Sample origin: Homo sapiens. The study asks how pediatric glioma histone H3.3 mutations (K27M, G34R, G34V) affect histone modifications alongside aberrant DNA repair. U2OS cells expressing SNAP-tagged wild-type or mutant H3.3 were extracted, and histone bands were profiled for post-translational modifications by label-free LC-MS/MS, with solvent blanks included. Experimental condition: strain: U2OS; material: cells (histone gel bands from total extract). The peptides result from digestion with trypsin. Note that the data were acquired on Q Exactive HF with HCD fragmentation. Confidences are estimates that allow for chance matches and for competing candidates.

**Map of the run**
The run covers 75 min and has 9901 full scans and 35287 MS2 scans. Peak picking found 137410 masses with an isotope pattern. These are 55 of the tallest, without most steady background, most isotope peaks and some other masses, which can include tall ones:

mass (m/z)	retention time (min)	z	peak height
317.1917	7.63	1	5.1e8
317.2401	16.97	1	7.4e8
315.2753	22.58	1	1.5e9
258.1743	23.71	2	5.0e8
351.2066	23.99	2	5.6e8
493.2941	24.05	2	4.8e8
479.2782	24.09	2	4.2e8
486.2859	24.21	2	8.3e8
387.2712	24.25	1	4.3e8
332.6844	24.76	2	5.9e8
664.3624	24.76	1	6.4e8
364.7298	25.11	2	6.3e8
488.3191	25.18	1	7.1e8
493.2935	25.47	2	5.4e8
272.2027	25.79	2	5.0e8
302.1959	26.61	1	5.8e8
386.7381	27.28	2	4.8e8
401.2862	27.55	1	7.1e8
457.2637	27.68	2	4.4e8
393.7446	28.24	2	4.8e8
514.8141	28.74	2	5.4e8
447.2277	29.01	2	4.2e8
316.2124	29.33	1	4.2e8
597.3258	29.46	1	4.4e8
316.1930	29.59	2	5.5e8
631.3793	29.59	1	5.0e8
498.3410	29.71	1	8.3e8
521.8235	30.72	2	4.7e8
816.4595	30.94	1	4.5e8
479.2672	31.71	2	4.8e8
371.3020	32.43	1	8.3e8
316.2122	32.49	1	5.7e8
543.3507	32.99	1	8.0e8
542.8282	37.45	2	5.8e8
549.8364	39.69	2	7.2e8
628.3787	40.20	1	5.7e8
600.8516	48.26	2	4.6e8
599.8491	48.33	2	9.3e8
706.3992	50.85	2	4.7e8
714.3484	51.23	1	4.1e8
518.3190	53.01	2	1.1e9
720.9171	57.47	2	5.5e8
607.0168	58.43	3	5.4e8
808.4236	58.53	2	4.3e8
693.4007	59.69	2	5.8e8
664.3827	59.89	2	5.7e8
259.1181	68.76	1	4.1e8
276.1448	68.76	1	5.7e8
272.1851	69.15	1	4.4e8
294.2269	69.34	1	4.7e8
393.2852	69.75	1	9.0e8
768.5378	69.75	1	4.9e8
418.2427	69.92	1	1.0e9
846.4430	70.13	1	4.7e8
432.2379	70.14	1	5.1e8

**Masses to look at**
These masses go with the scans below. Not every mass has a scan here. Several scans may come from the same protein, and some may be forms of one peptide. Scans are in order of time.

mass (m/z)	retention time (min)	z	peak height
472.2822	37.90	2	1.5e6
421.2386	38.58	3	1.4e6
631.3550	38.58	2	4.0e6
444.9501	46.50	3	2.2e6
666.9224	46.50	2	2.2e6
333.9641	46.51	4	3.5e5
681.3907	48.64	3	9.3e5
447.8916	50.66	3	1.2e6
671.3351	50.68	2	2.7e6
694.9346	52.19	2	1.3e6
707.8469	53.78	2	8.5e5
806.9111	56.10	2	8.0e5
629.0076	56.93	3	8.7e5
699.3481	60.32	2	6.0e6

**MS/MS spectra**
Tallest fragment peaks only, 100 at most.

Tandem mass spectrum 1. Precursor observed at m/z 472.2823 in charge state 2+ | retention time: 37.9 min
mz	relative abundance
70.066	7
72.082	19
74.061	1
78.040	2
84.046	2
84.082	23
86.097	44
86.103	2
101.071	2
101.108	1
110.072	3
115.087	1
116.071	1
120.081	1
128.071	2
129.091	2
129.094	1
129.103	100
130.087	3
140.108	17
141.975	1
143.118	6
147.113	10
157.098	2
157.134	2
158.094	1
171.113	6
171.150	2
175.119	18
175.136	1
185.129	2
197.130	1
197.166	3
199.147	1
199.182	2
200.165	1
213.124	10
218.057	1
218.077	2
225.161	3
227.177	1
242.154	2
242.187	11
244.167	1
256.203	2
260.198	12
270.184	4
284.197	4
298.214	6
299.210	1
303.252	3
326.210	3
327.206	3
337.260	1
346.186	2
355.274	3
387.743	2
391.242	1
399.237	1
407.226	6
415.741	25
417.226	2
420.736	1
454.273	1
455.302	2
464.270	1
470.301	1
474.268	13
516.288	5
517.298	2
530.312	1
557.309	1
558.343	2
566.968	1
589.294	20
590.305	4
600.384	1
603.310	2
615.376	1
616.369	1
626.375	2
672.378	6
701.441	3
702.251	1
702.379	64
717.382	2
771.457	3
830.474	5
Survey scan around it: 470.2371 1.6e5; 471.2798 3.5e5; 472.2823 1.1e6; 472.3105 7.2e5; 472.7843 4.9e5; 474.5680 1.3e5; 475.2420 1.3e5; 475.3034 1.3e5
Sequence: LKLDK(prop)DR, high
From: Large ribosomal subunit protein uL24 (RPL26, P61254) (or a close relative)
Annotation: 702.379 y(5), 86.097 imm L/I, 415.741 y(6)(2+), 84.082 imm K-NH3, 589.294 y(4), 175.119 y(1), 474.268 y(3), 242.187 b(2), 407.226 y(6)-NH3(2+), 830.474 y(6), 355.274 b(3), 225.161 b(2)-NH3, 101.108 imm K, 158.094 y(1)-NH3, 337.260 b(3)-H2O, 470.301 b(4)

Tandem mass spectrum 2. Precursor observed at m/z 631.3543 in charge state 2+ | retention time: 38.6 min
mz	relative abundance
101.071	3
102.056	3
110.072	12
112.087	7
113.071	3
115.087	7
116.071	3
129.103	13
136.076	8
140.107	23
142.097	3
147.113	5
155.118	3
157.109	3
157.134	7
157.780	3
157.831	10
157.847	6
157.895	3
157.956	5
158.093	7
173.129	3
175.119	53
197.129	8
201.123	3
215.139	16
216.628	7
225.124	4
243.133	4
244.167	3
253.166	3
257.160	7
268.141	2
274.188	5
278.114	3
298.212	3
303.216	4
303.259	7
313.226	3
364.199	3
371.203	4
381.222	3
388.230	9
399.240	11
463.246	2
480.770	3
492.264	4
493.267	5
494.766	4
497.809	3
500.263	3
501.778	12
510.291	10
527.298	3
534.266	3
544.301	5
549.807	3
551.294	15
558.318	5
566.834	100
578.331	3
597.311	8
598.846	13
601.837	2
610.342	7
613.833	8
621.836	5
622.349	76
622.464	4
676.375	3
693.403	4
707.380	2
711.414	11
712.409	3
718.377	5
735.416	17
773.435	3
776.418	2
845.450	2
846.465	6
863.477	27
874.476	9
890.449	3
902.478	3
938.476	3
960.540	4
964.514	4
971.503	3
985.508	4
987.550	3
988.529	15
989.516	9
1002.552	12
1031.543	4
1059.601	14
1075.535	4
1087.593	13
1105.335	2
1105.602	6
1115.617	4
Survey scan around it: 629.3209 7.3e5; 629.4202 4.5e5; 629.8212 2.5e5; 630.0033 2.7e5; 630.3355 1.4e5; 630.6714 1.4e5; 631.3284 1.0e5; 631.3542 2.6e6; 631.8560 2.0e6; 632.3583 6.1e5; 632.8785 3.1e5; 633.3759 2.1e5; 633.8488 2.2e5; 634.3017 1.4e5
Sequence: ELRQK(prop)YNVR, high
From: Large ribosomal subunit protein uL24 (RPL26, P61254) (or a close relative)
Annotation: 566.834 y(8)(2+), 622.349 prec-H2O(2+), 175.119 y(1), 863.477 y(6), 735.416 y(5), 215.139 a(2), 988.529 b(7), 551.294 y(4), 1059.601 a(8), 1087.593 b(8), 1002.552 y(7)-NH3, 501.778 y(7)-NH3(2+), 711.414 b(5), 399.240 b(3), 510.291 y(7)(2+), 388.230 y(3), 874.476 b(6), 136.076 imm Y, 112.087 imm R-NH3, 257.160 y(2)-NH3, 158.093 y(1)-NH3, 274.188 y(2), 544.301 b(8)(2+), 558.318 y(8)-NH3(2+), 225.124 b(2)-H2O, 371.203 y(3)-NH3, 693.403 b(5)-H2O, 243.133 b(2), 494.766 b(7)(2+), 157.109 y(1)-H2O, 971.503 b(7)-NH3, 534.266 y(4)-NH3, 101.071 imm Q, 102.056 a(1), 381.222 b(3)-H2O, 278.114 internal YN, 527.298 b(4)

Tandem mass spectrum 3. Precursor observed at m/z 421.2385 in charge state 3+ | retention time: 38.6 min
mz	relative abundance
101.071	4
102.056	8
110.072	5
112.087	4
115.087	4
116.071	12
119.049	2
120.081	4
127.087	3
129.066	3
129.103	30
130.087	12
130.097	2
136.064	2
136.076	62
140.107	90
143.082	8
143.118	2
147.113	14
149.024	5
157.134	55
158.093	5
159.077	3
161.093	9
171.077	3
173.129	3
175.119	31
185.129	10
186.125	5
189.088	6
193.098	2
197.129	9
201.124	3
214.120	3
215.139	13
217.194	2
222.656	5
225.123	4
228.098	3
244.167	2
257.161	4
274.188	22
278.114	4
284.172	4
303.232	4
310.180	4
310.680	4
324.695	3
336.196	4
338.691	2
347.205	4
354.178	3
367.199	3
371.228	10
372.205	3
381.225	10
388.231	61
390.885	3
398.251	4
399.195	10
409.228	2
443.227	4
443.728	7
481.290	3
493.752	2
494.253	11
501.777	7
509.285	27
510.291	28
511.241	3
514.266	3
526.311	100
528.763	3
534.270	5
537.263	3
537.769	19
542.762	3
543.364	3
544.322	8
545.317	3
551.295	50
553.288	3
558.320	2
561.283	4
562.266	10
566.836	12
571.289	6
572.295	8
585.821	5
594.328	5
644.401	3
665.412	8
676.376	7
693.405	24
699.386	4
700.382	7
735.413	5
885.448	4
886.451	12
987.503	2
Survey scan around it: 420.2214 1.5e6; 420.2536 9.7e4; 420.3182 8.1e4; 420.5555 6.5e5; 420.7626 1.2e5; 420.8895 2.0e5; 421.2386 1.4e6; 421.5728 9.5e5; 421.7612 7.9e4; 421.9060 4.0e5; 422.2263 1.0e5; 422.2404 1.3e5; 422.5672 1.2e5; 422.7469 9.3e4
Same neutral mass as scan 2, at another charge and at about the same time. Shared peaks include scan 2's y(1), y(2), y(3), y(4), y(5), y(7)(2+) and y(8)(2+).
Sequence: ELRQK(prop)YNVR, high
From: Large ribosomal subunit protein uL24 (RPL26, P61254) (or a close relative)
Annotation: 136.076 imm Y, 388.231 y(3), 551.295 y(4), 175.119 y(1), 510.291 y(7)(2+), 509.285 b(4)-H2O, 693.405 b(5)-H2O, 274.188 y(2), 215.139 a(2), 566.836 y(8)(2+), 381.225 b(3)-H2O, 102.056 a(1), 501.777 y(7)-NH3(2+), 735.413 y(5), 158.093 y(1)-NH3, 534.270 y(4)-NH3, 398.251 internal LRQ, 257.161 y(2)-NH3, 112.087 imm R-NH3, 225.123 b(2)-H2O, 347.205 b(5)-H2O(2+), 101.071 imm Q, 558.320 y(8)-NH3(2+)

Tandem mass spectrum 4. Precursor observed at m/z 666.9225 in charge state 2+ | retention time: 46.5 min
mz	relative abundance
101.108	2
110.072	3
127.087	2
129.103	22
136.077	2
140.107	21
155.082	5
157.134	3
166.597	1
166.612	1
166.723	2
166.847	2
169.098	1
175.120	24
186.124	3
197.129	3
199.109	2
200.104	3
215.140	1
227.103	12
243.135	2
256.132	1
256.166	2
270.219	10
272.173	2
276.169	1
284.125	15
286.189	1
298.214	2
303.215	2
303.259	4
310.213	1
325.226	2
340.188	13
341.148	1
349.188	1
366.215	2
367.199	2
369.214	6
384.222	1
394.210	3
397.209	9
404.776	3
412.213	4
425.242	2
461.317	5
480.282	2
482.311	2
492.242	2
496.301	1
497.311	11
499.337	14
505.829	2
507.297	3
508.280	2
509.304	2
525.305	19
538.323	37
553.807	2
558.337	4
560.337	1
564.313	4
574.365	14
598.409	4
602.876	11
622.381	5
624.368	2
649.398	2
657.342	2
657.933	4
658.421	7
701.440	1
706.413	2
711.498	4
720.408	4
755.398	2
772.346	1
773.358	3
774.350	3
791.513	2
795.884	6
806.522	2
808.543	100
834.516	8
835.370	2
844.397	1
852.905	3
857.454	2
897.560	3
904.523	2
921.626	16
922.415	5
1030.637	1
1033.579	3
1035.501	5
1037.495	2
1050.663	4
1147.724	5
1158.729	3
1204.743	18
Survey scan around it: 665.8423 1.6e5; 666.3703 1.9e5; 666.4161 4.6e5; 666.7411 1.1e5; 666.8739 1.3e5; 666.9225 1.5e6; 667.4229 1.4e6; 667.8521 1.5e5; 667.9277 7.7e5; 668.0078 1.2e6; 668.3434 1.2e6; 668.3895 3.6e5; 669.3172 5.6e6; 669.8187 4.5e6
Sequence: KGPELPLVPVKR, very high
From: U5 small nuclear ribonucleoprotein 40 kDa protein (SNRNP40, Q96DI7)
Annotation: 808.543 y(7), 175.120 y(1), 525.305 b(5), 1204.743 y(11), 921.626 y(8), 284.125 internal GPE, 499.337 y(4), 574.365 y(10)(2+), 340.188 internal PEL, 227.103 internal PE, 497.311 a(5), 602.876 y(11)(2+), 397.209 internal GPEL, 834.516 b(8), 461.317 y(8)(2+), 155.082 internal GP, 1147.724 y(10), 1050.663 y(9), 598.409 y(5), 404.776 y(7)(2+), 1158.729 b(11), 394.210 b(4)-H2O, 507.297 b(5)-H2O, 186.124 b(2), 197.129 internal VP, 101.108 a(1), 127.087 internal GP-CO, 649.398 internal PELPLV, 482.311 y(4)-NH3, 791.513 y(7)-NH3, 508.280 b(5)-NH3, 243.135 internal EL, 199.109 internal PE-CO, 303.215 y(2), 325.226 internal PVK, 286.189 y(2)-NH3, 1030.637 b(10), 215.140 internal EL-CO, 169.098 b(2)-NH3, 310.213 internal PLV

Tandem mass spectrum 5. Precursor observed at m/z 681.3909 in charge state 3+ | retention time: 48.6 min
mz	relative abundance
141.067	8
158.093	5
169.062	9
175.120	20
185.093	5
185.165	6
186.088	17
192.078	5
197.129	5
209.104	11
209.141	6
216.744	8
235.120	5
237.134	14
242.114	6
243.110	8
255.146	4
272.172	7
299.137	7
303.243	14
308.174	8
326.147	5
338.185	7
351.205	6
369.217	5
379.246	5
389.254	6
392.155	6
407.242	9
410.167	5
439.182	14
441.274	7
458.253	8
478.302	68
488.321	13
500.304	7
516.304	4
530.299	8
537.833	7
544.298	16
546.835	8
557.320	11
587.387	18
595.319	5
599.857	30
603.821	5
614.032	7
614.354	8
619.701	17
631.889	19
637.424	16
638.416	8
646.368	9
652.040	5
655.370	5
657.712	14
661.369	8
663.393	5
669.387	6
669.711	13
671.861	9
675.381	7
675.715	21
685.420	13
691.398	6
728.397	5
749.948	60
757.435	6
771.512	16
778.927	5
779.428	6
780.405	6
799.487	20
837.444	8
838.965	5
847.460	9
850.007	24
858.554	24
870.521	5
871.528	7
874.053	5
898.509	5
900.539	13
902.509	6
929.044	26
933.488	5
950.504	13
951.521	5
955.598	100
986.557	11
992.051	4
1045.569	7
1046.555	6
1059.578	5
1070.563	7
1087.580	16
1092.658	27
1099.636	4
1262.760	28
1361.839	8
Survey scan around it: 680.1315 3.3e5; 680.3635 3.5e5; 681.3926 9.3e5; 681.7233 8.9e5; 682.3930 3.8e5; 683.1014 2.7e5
Sequence: ANGTTVHVGIHPSK(prop)VVITR, high
From: Large ribosomal subunit protein uL24 (RPL26, P61254) (or a close relative)
Annotation: 955.598 y(8), 478.302 y(8)(2+), 749.948 y(13)(2+), 1262.760 y(11), 1092.658 y(9), 929.044 y(17)(2+), 850.007 y(15)(2+), 858.554 y(7), 675.715 prec-NH3(3+), 799.487 y(14)(2+), 175.120 y(1), 631.889 y(11)(2+), 587.387 y(5), 619.701 y(17)(3+), 186.088 b(2), 544.298 b(11)(2+), 771.512 y(6), 1087.580 b(11), 657.712 y(18)(3+), 237.134 internal VH, 488.321 y(4), 950.504 b(10), 900.539 y(16)(2+), 169.062 b(2)-NH3, 407.242 internal HVGI, 546.835 y(9)(2+), 1361.839 y(12), 308.174 internal GIH, 243.110 b(3), 338.185 internal TVH, 675.381 prec-H2O(3+), 1070.563 b(11)-NH3, 537.833 y(9)-H2O(2+), 209.141 internal VH-CO, 780.405 b(8), 389.254 y(3), 351.205 internal PSK(prop)-H2O, 728.397 b(14)(2+), 1059.578 a(11), 933.488 b(10)-NH3, 235.120 internal HP, 185.093 internal PS, 369.217 internal PSK(prop), 326.147 b(4)-H2O, 158.093 a(2)

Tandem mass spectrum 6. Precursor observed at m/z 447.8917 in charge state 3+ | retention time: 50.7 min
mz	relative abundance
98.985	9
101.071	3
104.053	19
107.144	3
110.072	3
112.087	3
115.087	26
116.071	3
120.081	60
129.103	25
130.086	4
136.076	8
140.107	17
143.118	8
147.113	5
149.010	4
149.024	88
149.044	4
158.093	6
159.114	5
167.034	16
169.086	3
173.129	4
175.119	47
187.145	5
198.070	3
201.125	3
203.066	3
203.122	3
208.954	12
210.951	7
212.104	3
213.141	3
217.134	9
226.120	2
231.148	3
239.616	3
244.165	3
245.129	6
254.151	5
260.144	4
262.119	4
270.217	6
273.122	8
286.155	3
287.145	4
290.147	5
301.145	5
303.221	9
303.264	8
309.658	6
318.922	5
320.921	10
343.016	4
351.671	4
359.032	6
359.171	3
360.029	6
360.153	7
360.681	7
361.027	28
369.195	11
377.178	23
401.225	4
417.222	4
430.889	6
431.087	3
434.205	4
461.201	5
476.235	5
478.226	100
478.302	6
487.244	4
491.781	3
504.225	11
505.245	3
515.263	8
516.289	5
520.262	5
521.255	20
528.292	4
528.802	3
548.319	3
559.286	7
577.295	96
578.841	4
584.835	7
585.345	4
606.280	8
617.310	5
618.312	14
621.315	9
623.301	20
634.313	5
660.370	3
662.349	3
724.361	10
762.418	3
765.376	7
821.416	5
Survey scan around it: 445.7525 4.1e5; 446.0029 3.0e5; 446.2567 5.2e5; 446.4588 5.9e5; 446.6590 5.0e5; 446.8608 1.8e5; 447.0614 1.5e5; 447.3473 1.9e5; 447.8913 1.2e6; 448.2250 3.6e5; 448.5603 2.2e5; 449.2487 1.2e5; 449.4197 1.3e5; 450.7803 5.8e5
Sequence: MKFNPFVTSDR, very high
From: Large ribosomal subunit protein uL24 (RPL26, P61254) (or a close relative)
Annotation: 478.226 y(4), 577.295 y(5), 120.081 imm F, 175.119 y(1), 377.178 y(3), 521.255 b(4), 104.053 imm M, 618.312 b(5), 504.225 b(4)-NH3, 724.361 y(6), 217.134 internal PF-CO, 273.122 y(2)-NH3, 559.286 y(5)-H2O, 765.376 b(6), 360.153 y(3)-NH3, 158.093 y(1)-NH3, 245.129 internal PF, 309.658 b(5)(2+), 301.145 b(5)-NH3(2+), 290.147 y(2), 821.416 y(7), 461.201 y(4)-NH3, 262.119 internal FN, 260.144 b(2), 173.129 internal VT-CO, 239.616 y(4)(2+), 359.171 y(3)-H2O, 112.087 imm R-NH3, 212.104 internal NP, 201.125 internal VT, 203.066 internal SD

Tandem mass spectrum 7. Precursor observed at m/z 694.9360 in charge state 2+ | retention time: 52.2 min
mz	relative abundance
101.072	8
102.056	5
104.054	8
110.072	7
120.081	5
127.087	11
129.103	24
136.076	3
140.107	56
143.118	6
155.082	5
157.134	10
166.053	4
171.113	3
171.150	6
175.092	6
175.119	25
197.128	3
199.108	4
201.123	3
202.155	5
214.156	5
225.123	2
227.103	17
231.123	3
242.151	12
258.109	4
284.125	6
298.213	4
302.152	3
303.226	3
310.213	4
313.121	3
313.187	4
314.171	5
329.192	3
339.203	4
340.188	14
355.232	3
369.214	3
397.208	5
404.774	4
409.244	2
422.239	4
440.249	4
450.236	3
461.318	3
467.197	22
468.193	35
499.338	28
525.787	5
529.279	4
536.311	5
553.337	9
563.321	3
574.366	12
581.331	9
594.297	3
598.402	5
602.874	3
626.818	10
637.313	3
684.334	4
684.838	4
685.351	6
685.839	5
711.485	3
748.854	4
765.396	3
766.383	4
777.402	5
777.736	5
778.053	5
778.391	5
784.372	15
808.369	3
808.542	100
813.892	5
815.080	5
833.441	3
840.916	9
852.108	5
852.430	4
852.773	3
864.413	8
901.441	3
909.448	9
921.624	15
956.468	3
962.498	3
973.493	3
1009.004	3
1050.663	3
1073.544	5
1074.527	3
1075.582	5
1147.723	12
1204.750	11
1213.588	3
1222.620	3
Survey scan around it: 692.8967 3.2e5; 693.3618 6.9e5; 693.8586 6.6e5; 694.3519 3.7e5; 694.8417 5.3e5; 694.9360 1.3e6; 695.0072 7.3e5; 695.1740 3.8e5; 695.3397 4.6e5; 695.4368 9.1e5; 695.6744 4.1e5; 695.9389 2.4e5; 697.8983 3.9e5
Compared with scan 4, the neutral mass is about 56.03 Da heavier. Recurring here: that scan's y(7)(2+), y(8), y(8)(2+), y(9), y(10), y(10)(2+), y(11) and y(11)(2+). Moved by the same mass: that scan's b(2) to 242.151, b(5) to 581.331.
Sequence: K(prop)GPELPLVPVKR, high
From: U5 small nuclear ribonucleoprotein 40 kDa protein (SNRNP40, Q96DI7)
Annotation: 808.542 y(7), 499.338 y(4), 175.119 y(1), 921.624 y(8), 340.188 internal PEL, 242.151 b(2), 574.366 y(10)(2+), 1147.723 y(10), 1204.750 y(11), 157.134 a(1), 581.331 b(5), 553.337 a(5), 284.125 internal GPE, 102.056 imm E, 214.156 a(2), 397.208 internal GPEL, 598.402 y(5), 310.213 internal PLV, 404.774 y(7)(2+), 339.203 b(3), 1050.663 y(9), 563.321 b(5)-H2O, 711.485 y(6), 450.236 b(4)-H2O, 602.874 y(11)(2+), 461.318 y(8)(2+), 225.123 b(2)-NH3

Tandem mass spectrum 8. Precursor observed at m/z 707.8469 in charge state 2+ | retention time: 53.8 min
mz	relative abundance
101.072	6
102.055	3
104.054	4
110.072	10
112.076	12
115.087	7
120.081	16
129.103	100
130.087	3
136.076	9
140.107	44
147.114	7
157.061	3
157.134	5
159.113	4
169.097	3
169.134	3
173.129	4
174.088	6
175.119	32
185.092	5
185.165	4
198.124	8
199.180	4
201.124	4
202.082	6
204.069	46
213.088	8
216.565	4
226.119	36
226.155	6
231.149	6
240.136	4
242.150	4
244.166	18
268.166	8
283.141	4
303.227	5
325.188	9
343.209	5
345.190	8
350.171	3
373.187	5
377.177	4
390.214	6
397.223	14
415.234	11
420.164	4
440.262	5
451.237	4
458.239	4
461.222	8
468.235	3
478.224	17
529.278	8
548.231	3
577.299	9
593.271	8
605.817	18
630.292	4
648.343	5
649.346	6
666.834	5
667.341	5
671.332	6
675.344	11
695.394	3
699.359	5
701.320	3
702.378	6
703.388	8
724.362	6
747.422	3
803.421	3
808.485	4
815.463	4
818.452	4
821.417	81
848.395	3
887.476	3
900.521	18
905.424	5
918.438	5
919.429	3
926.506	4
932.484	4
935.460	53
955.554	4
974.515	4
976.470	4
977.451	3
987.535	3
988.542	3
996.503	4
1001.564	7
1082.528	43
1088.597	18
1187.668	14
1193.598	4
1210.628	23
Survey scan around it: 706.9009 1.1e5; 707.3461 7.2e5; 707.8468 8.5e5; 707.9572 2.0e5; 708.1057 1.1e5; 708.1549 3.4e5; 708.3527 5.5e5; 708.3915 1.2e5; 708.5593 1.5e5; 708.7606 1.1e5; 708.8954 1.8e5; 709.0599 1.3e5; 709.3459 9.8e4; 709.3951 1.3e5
Sequence: M(ox)K(prop)FNPFVTSDR picked at isotope +1, high
From: Large ribosomal subunit protein uL24 (RPL26, P61254) (or a close relative)
Annotation: 821.417 y(7), 935.460 y(8), 1082.528 y(9), 175.119 y(1), 478.224 y(4), 120.081 imm F, 675.344 prec-CH4SO(2+), 415.234 b(3)-CH4SO, 577.299 y(5), 268.166 b(2)-CH4SO, 461.222 b(3)-H2O, 593.271 b(4), 529.278 b(4)-CH4SO, 724.362 y(6), 377.177 y(3), 458.239 internal NPFV, 451.237 a(3), 104.054 imm M, 468.235 y(8)(2+), 919.429 b(7)-NH3

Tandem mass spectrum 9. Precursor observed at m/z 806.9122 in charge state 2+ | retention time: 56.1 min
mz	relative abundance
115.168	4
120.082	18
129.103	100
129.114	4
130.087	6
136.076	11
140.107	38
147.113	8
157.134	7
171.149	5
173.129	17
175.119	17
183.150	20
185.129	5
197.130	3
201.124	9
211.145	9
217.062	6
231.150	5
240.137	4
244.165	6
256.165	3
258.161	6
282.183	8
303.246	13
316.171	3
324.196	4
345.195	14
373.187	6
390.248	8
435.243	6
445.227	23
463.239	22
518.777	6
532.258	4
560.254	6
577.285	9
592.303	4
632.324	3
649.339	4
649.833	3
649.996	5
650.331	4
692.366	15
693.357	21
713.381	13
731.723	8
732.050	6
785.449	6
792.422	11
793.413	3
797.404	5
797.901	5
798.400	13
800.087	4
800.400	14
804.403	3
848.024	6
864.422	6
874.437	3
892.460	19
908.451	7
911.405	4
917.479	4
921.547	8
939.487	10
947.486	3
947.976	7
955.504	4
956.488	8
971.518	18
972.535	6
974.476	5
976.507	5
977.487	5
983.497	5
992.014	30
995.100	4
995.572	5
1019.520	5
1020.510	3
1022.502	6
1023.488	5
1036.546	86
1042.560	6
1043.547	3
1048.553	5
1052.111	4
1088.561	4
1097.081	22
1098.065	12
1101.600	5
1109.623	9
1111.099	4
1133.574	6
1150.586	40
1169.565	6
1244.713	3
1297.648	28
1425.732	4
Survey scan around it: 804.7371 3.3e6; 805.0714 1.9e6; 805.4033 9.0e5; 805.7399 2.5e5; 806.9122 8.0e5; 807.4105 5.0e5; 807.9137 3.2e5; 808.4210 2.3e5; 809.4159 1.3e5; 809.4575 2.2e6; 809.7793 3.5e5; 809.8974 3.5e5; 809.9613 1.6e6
Sequence: no confident match

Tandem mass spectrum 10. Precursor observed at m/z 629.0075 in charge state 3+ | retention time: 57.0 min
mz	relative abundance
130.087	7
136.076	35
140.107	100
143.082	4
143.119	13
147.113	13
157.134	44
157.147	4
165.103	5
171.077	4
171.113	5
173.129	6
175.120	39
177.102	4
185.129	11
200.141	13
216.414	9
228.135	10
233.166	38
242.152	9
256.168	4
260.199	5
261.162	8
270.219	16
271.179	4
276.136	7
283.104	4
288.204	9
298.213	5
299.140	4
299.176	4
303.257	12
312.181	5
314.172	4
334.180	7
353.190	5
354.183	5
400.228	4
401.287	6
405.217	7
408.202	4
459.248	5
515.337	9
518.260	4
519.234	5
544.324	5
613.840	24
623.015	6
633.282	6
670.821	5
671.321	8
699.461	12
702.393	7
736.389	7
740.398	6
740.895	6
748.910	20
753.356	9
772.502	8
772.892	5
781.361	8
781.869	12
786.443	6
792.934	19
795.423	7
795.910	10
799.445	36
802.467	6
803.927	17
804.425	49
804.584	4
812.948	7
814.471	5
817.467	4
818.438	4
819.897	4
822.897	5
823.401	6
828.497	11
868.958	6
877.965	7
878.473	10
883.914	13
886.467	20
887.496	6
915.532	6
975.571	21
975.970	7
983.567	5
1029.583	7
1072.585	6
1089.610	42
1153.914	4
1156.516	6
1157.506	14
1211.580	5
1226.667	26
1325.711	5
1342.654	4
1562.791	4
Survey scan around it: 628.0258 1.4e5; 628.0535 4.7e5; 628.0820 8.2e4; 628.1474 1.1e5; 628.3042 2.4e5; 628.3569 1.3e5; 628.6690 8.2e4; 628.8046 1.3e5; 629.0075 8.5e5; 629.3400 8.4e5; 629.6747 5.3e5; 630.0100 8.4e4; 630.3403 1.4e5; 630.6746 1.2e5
Sequence: IFQGNVHNFEK(prop)NLLR, high
From: U5 small nuclear ribonucleoprotein 40 kDa protein (SNRNP40, Q96DI7)
Annotation: 804.425 y(13)-NH3(2+), 1089.610 y(8), 175.120 y(1), 233.166 a(2), 1226.667 y(9), 613.840 y(9)(2+), 975.571 y(7), 748.910 y(12)(2+), 886.467 y(14)(2+), 803.927 y(13)-H2O(2+), 699.461 y(5), 828.497 y(6), 878.473 y(14)-NH3(2+) M+1, 515.337 y(4), 288.204 y(2), 261.162 b(2), 877.965 y(14)-NH3(2+), 812.948 y(13)(2+), 1072.585 y(8)-NH3, 740.895 y(12)-NH3(2+) M+1, 740.398 y(12)-NH3(2+), 401.287 y(3), 623.015 prec-H2O(3+), 1325.711 y(10), 271.179 y(2)-NH3, 408.202 internal GNVH

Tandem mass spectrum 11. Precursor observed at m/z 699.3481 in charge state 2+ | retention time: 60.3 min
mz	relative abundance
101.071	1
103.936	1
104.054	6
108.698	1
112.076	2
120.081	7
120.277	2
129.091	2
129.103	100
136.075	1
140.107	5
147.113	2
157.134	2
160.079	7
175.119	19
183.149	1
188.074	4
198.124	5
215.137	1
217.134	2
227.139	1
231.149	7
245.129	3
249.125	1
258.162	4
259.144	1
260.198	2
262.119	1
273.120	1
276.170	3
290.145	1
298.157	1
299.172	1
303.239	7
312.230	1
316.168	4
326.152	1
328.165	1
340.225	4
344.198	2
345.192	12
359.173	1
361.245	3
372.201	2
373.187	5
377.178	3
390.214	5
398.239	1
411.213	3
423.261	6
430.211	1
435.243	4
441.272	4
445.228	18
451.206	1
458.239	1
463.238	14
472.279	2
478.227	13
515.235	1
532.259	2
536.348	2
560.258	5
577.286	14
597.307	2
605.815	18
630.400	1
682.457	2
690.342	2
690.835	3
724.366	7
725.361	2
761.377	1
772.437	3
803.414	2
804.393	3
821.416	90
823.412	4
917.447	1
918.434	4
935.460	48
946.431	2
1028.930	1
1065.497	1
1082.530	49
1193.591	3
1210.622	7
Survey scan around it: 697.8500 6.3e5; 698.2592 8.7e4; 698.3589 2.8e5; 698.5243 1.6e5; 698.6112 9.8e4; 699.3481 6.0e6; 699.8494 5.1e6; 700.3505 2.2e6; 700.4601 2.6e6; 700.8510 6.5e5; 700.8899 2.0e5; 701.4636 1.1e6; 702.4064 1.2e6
Sequence: not identified

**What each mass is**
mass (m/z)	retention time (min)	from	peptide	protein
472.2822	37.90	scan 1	LKLDK(prop)DR	RPL26 (or a close relative)
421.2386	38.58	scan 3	ELRQK(prop)YNVR	RPL26 (or a close relative)
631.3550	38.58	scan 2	ELRQK(prop)YNVR	RPL26 (or a close relative)
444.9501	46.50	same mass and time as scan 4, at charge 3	KGPELPLVPVKR	SNRNP40
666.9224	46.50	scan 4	KGPELPLVPVKR	SNRNP40
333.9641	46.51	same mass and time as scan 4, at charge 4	KGPELPLVPVKR	SNRNP40
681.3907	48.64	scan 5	ANGTTVHVGIHPSK(prop)VVITR	RPL26 (or a close relative)
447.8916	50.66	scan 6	MKFNPFVTSDR	RPL26 (or a close relative)
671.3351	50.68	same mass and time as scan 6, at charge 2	MKFNPFVTSDR	RPL26 (or a close relative)
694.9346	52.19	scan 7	K(prop)GPELPLVPVKR	SNRNP40
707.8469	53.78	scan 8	M(ox)K(prop)FNPFVTSDR picked at isotope +1	RPL26 (or a close relative)
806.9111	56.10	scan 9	no label	-
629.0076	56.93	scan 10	IFQGNVHNFEK(prop)NLLR	SNRNP40
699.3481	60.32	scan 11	no label	-

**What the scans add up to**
- Scans 1, 2, 3, 5, 6 and 8: 4 peptides of Large ribosomal subunit protein uL24 (RPL26, P61254). These scans cover residues 1-11, 37-45 and 90-115 of its 145 residues. Each could also come from a close relative.
- Scans 4, 7 and 10: 2 peptides of U5 small nuclear ribonucleoprotein 40 kDa protein (SNRNP40, Q96DI7). These scans cover residues 8-19 and 276-290 of its 357 residues.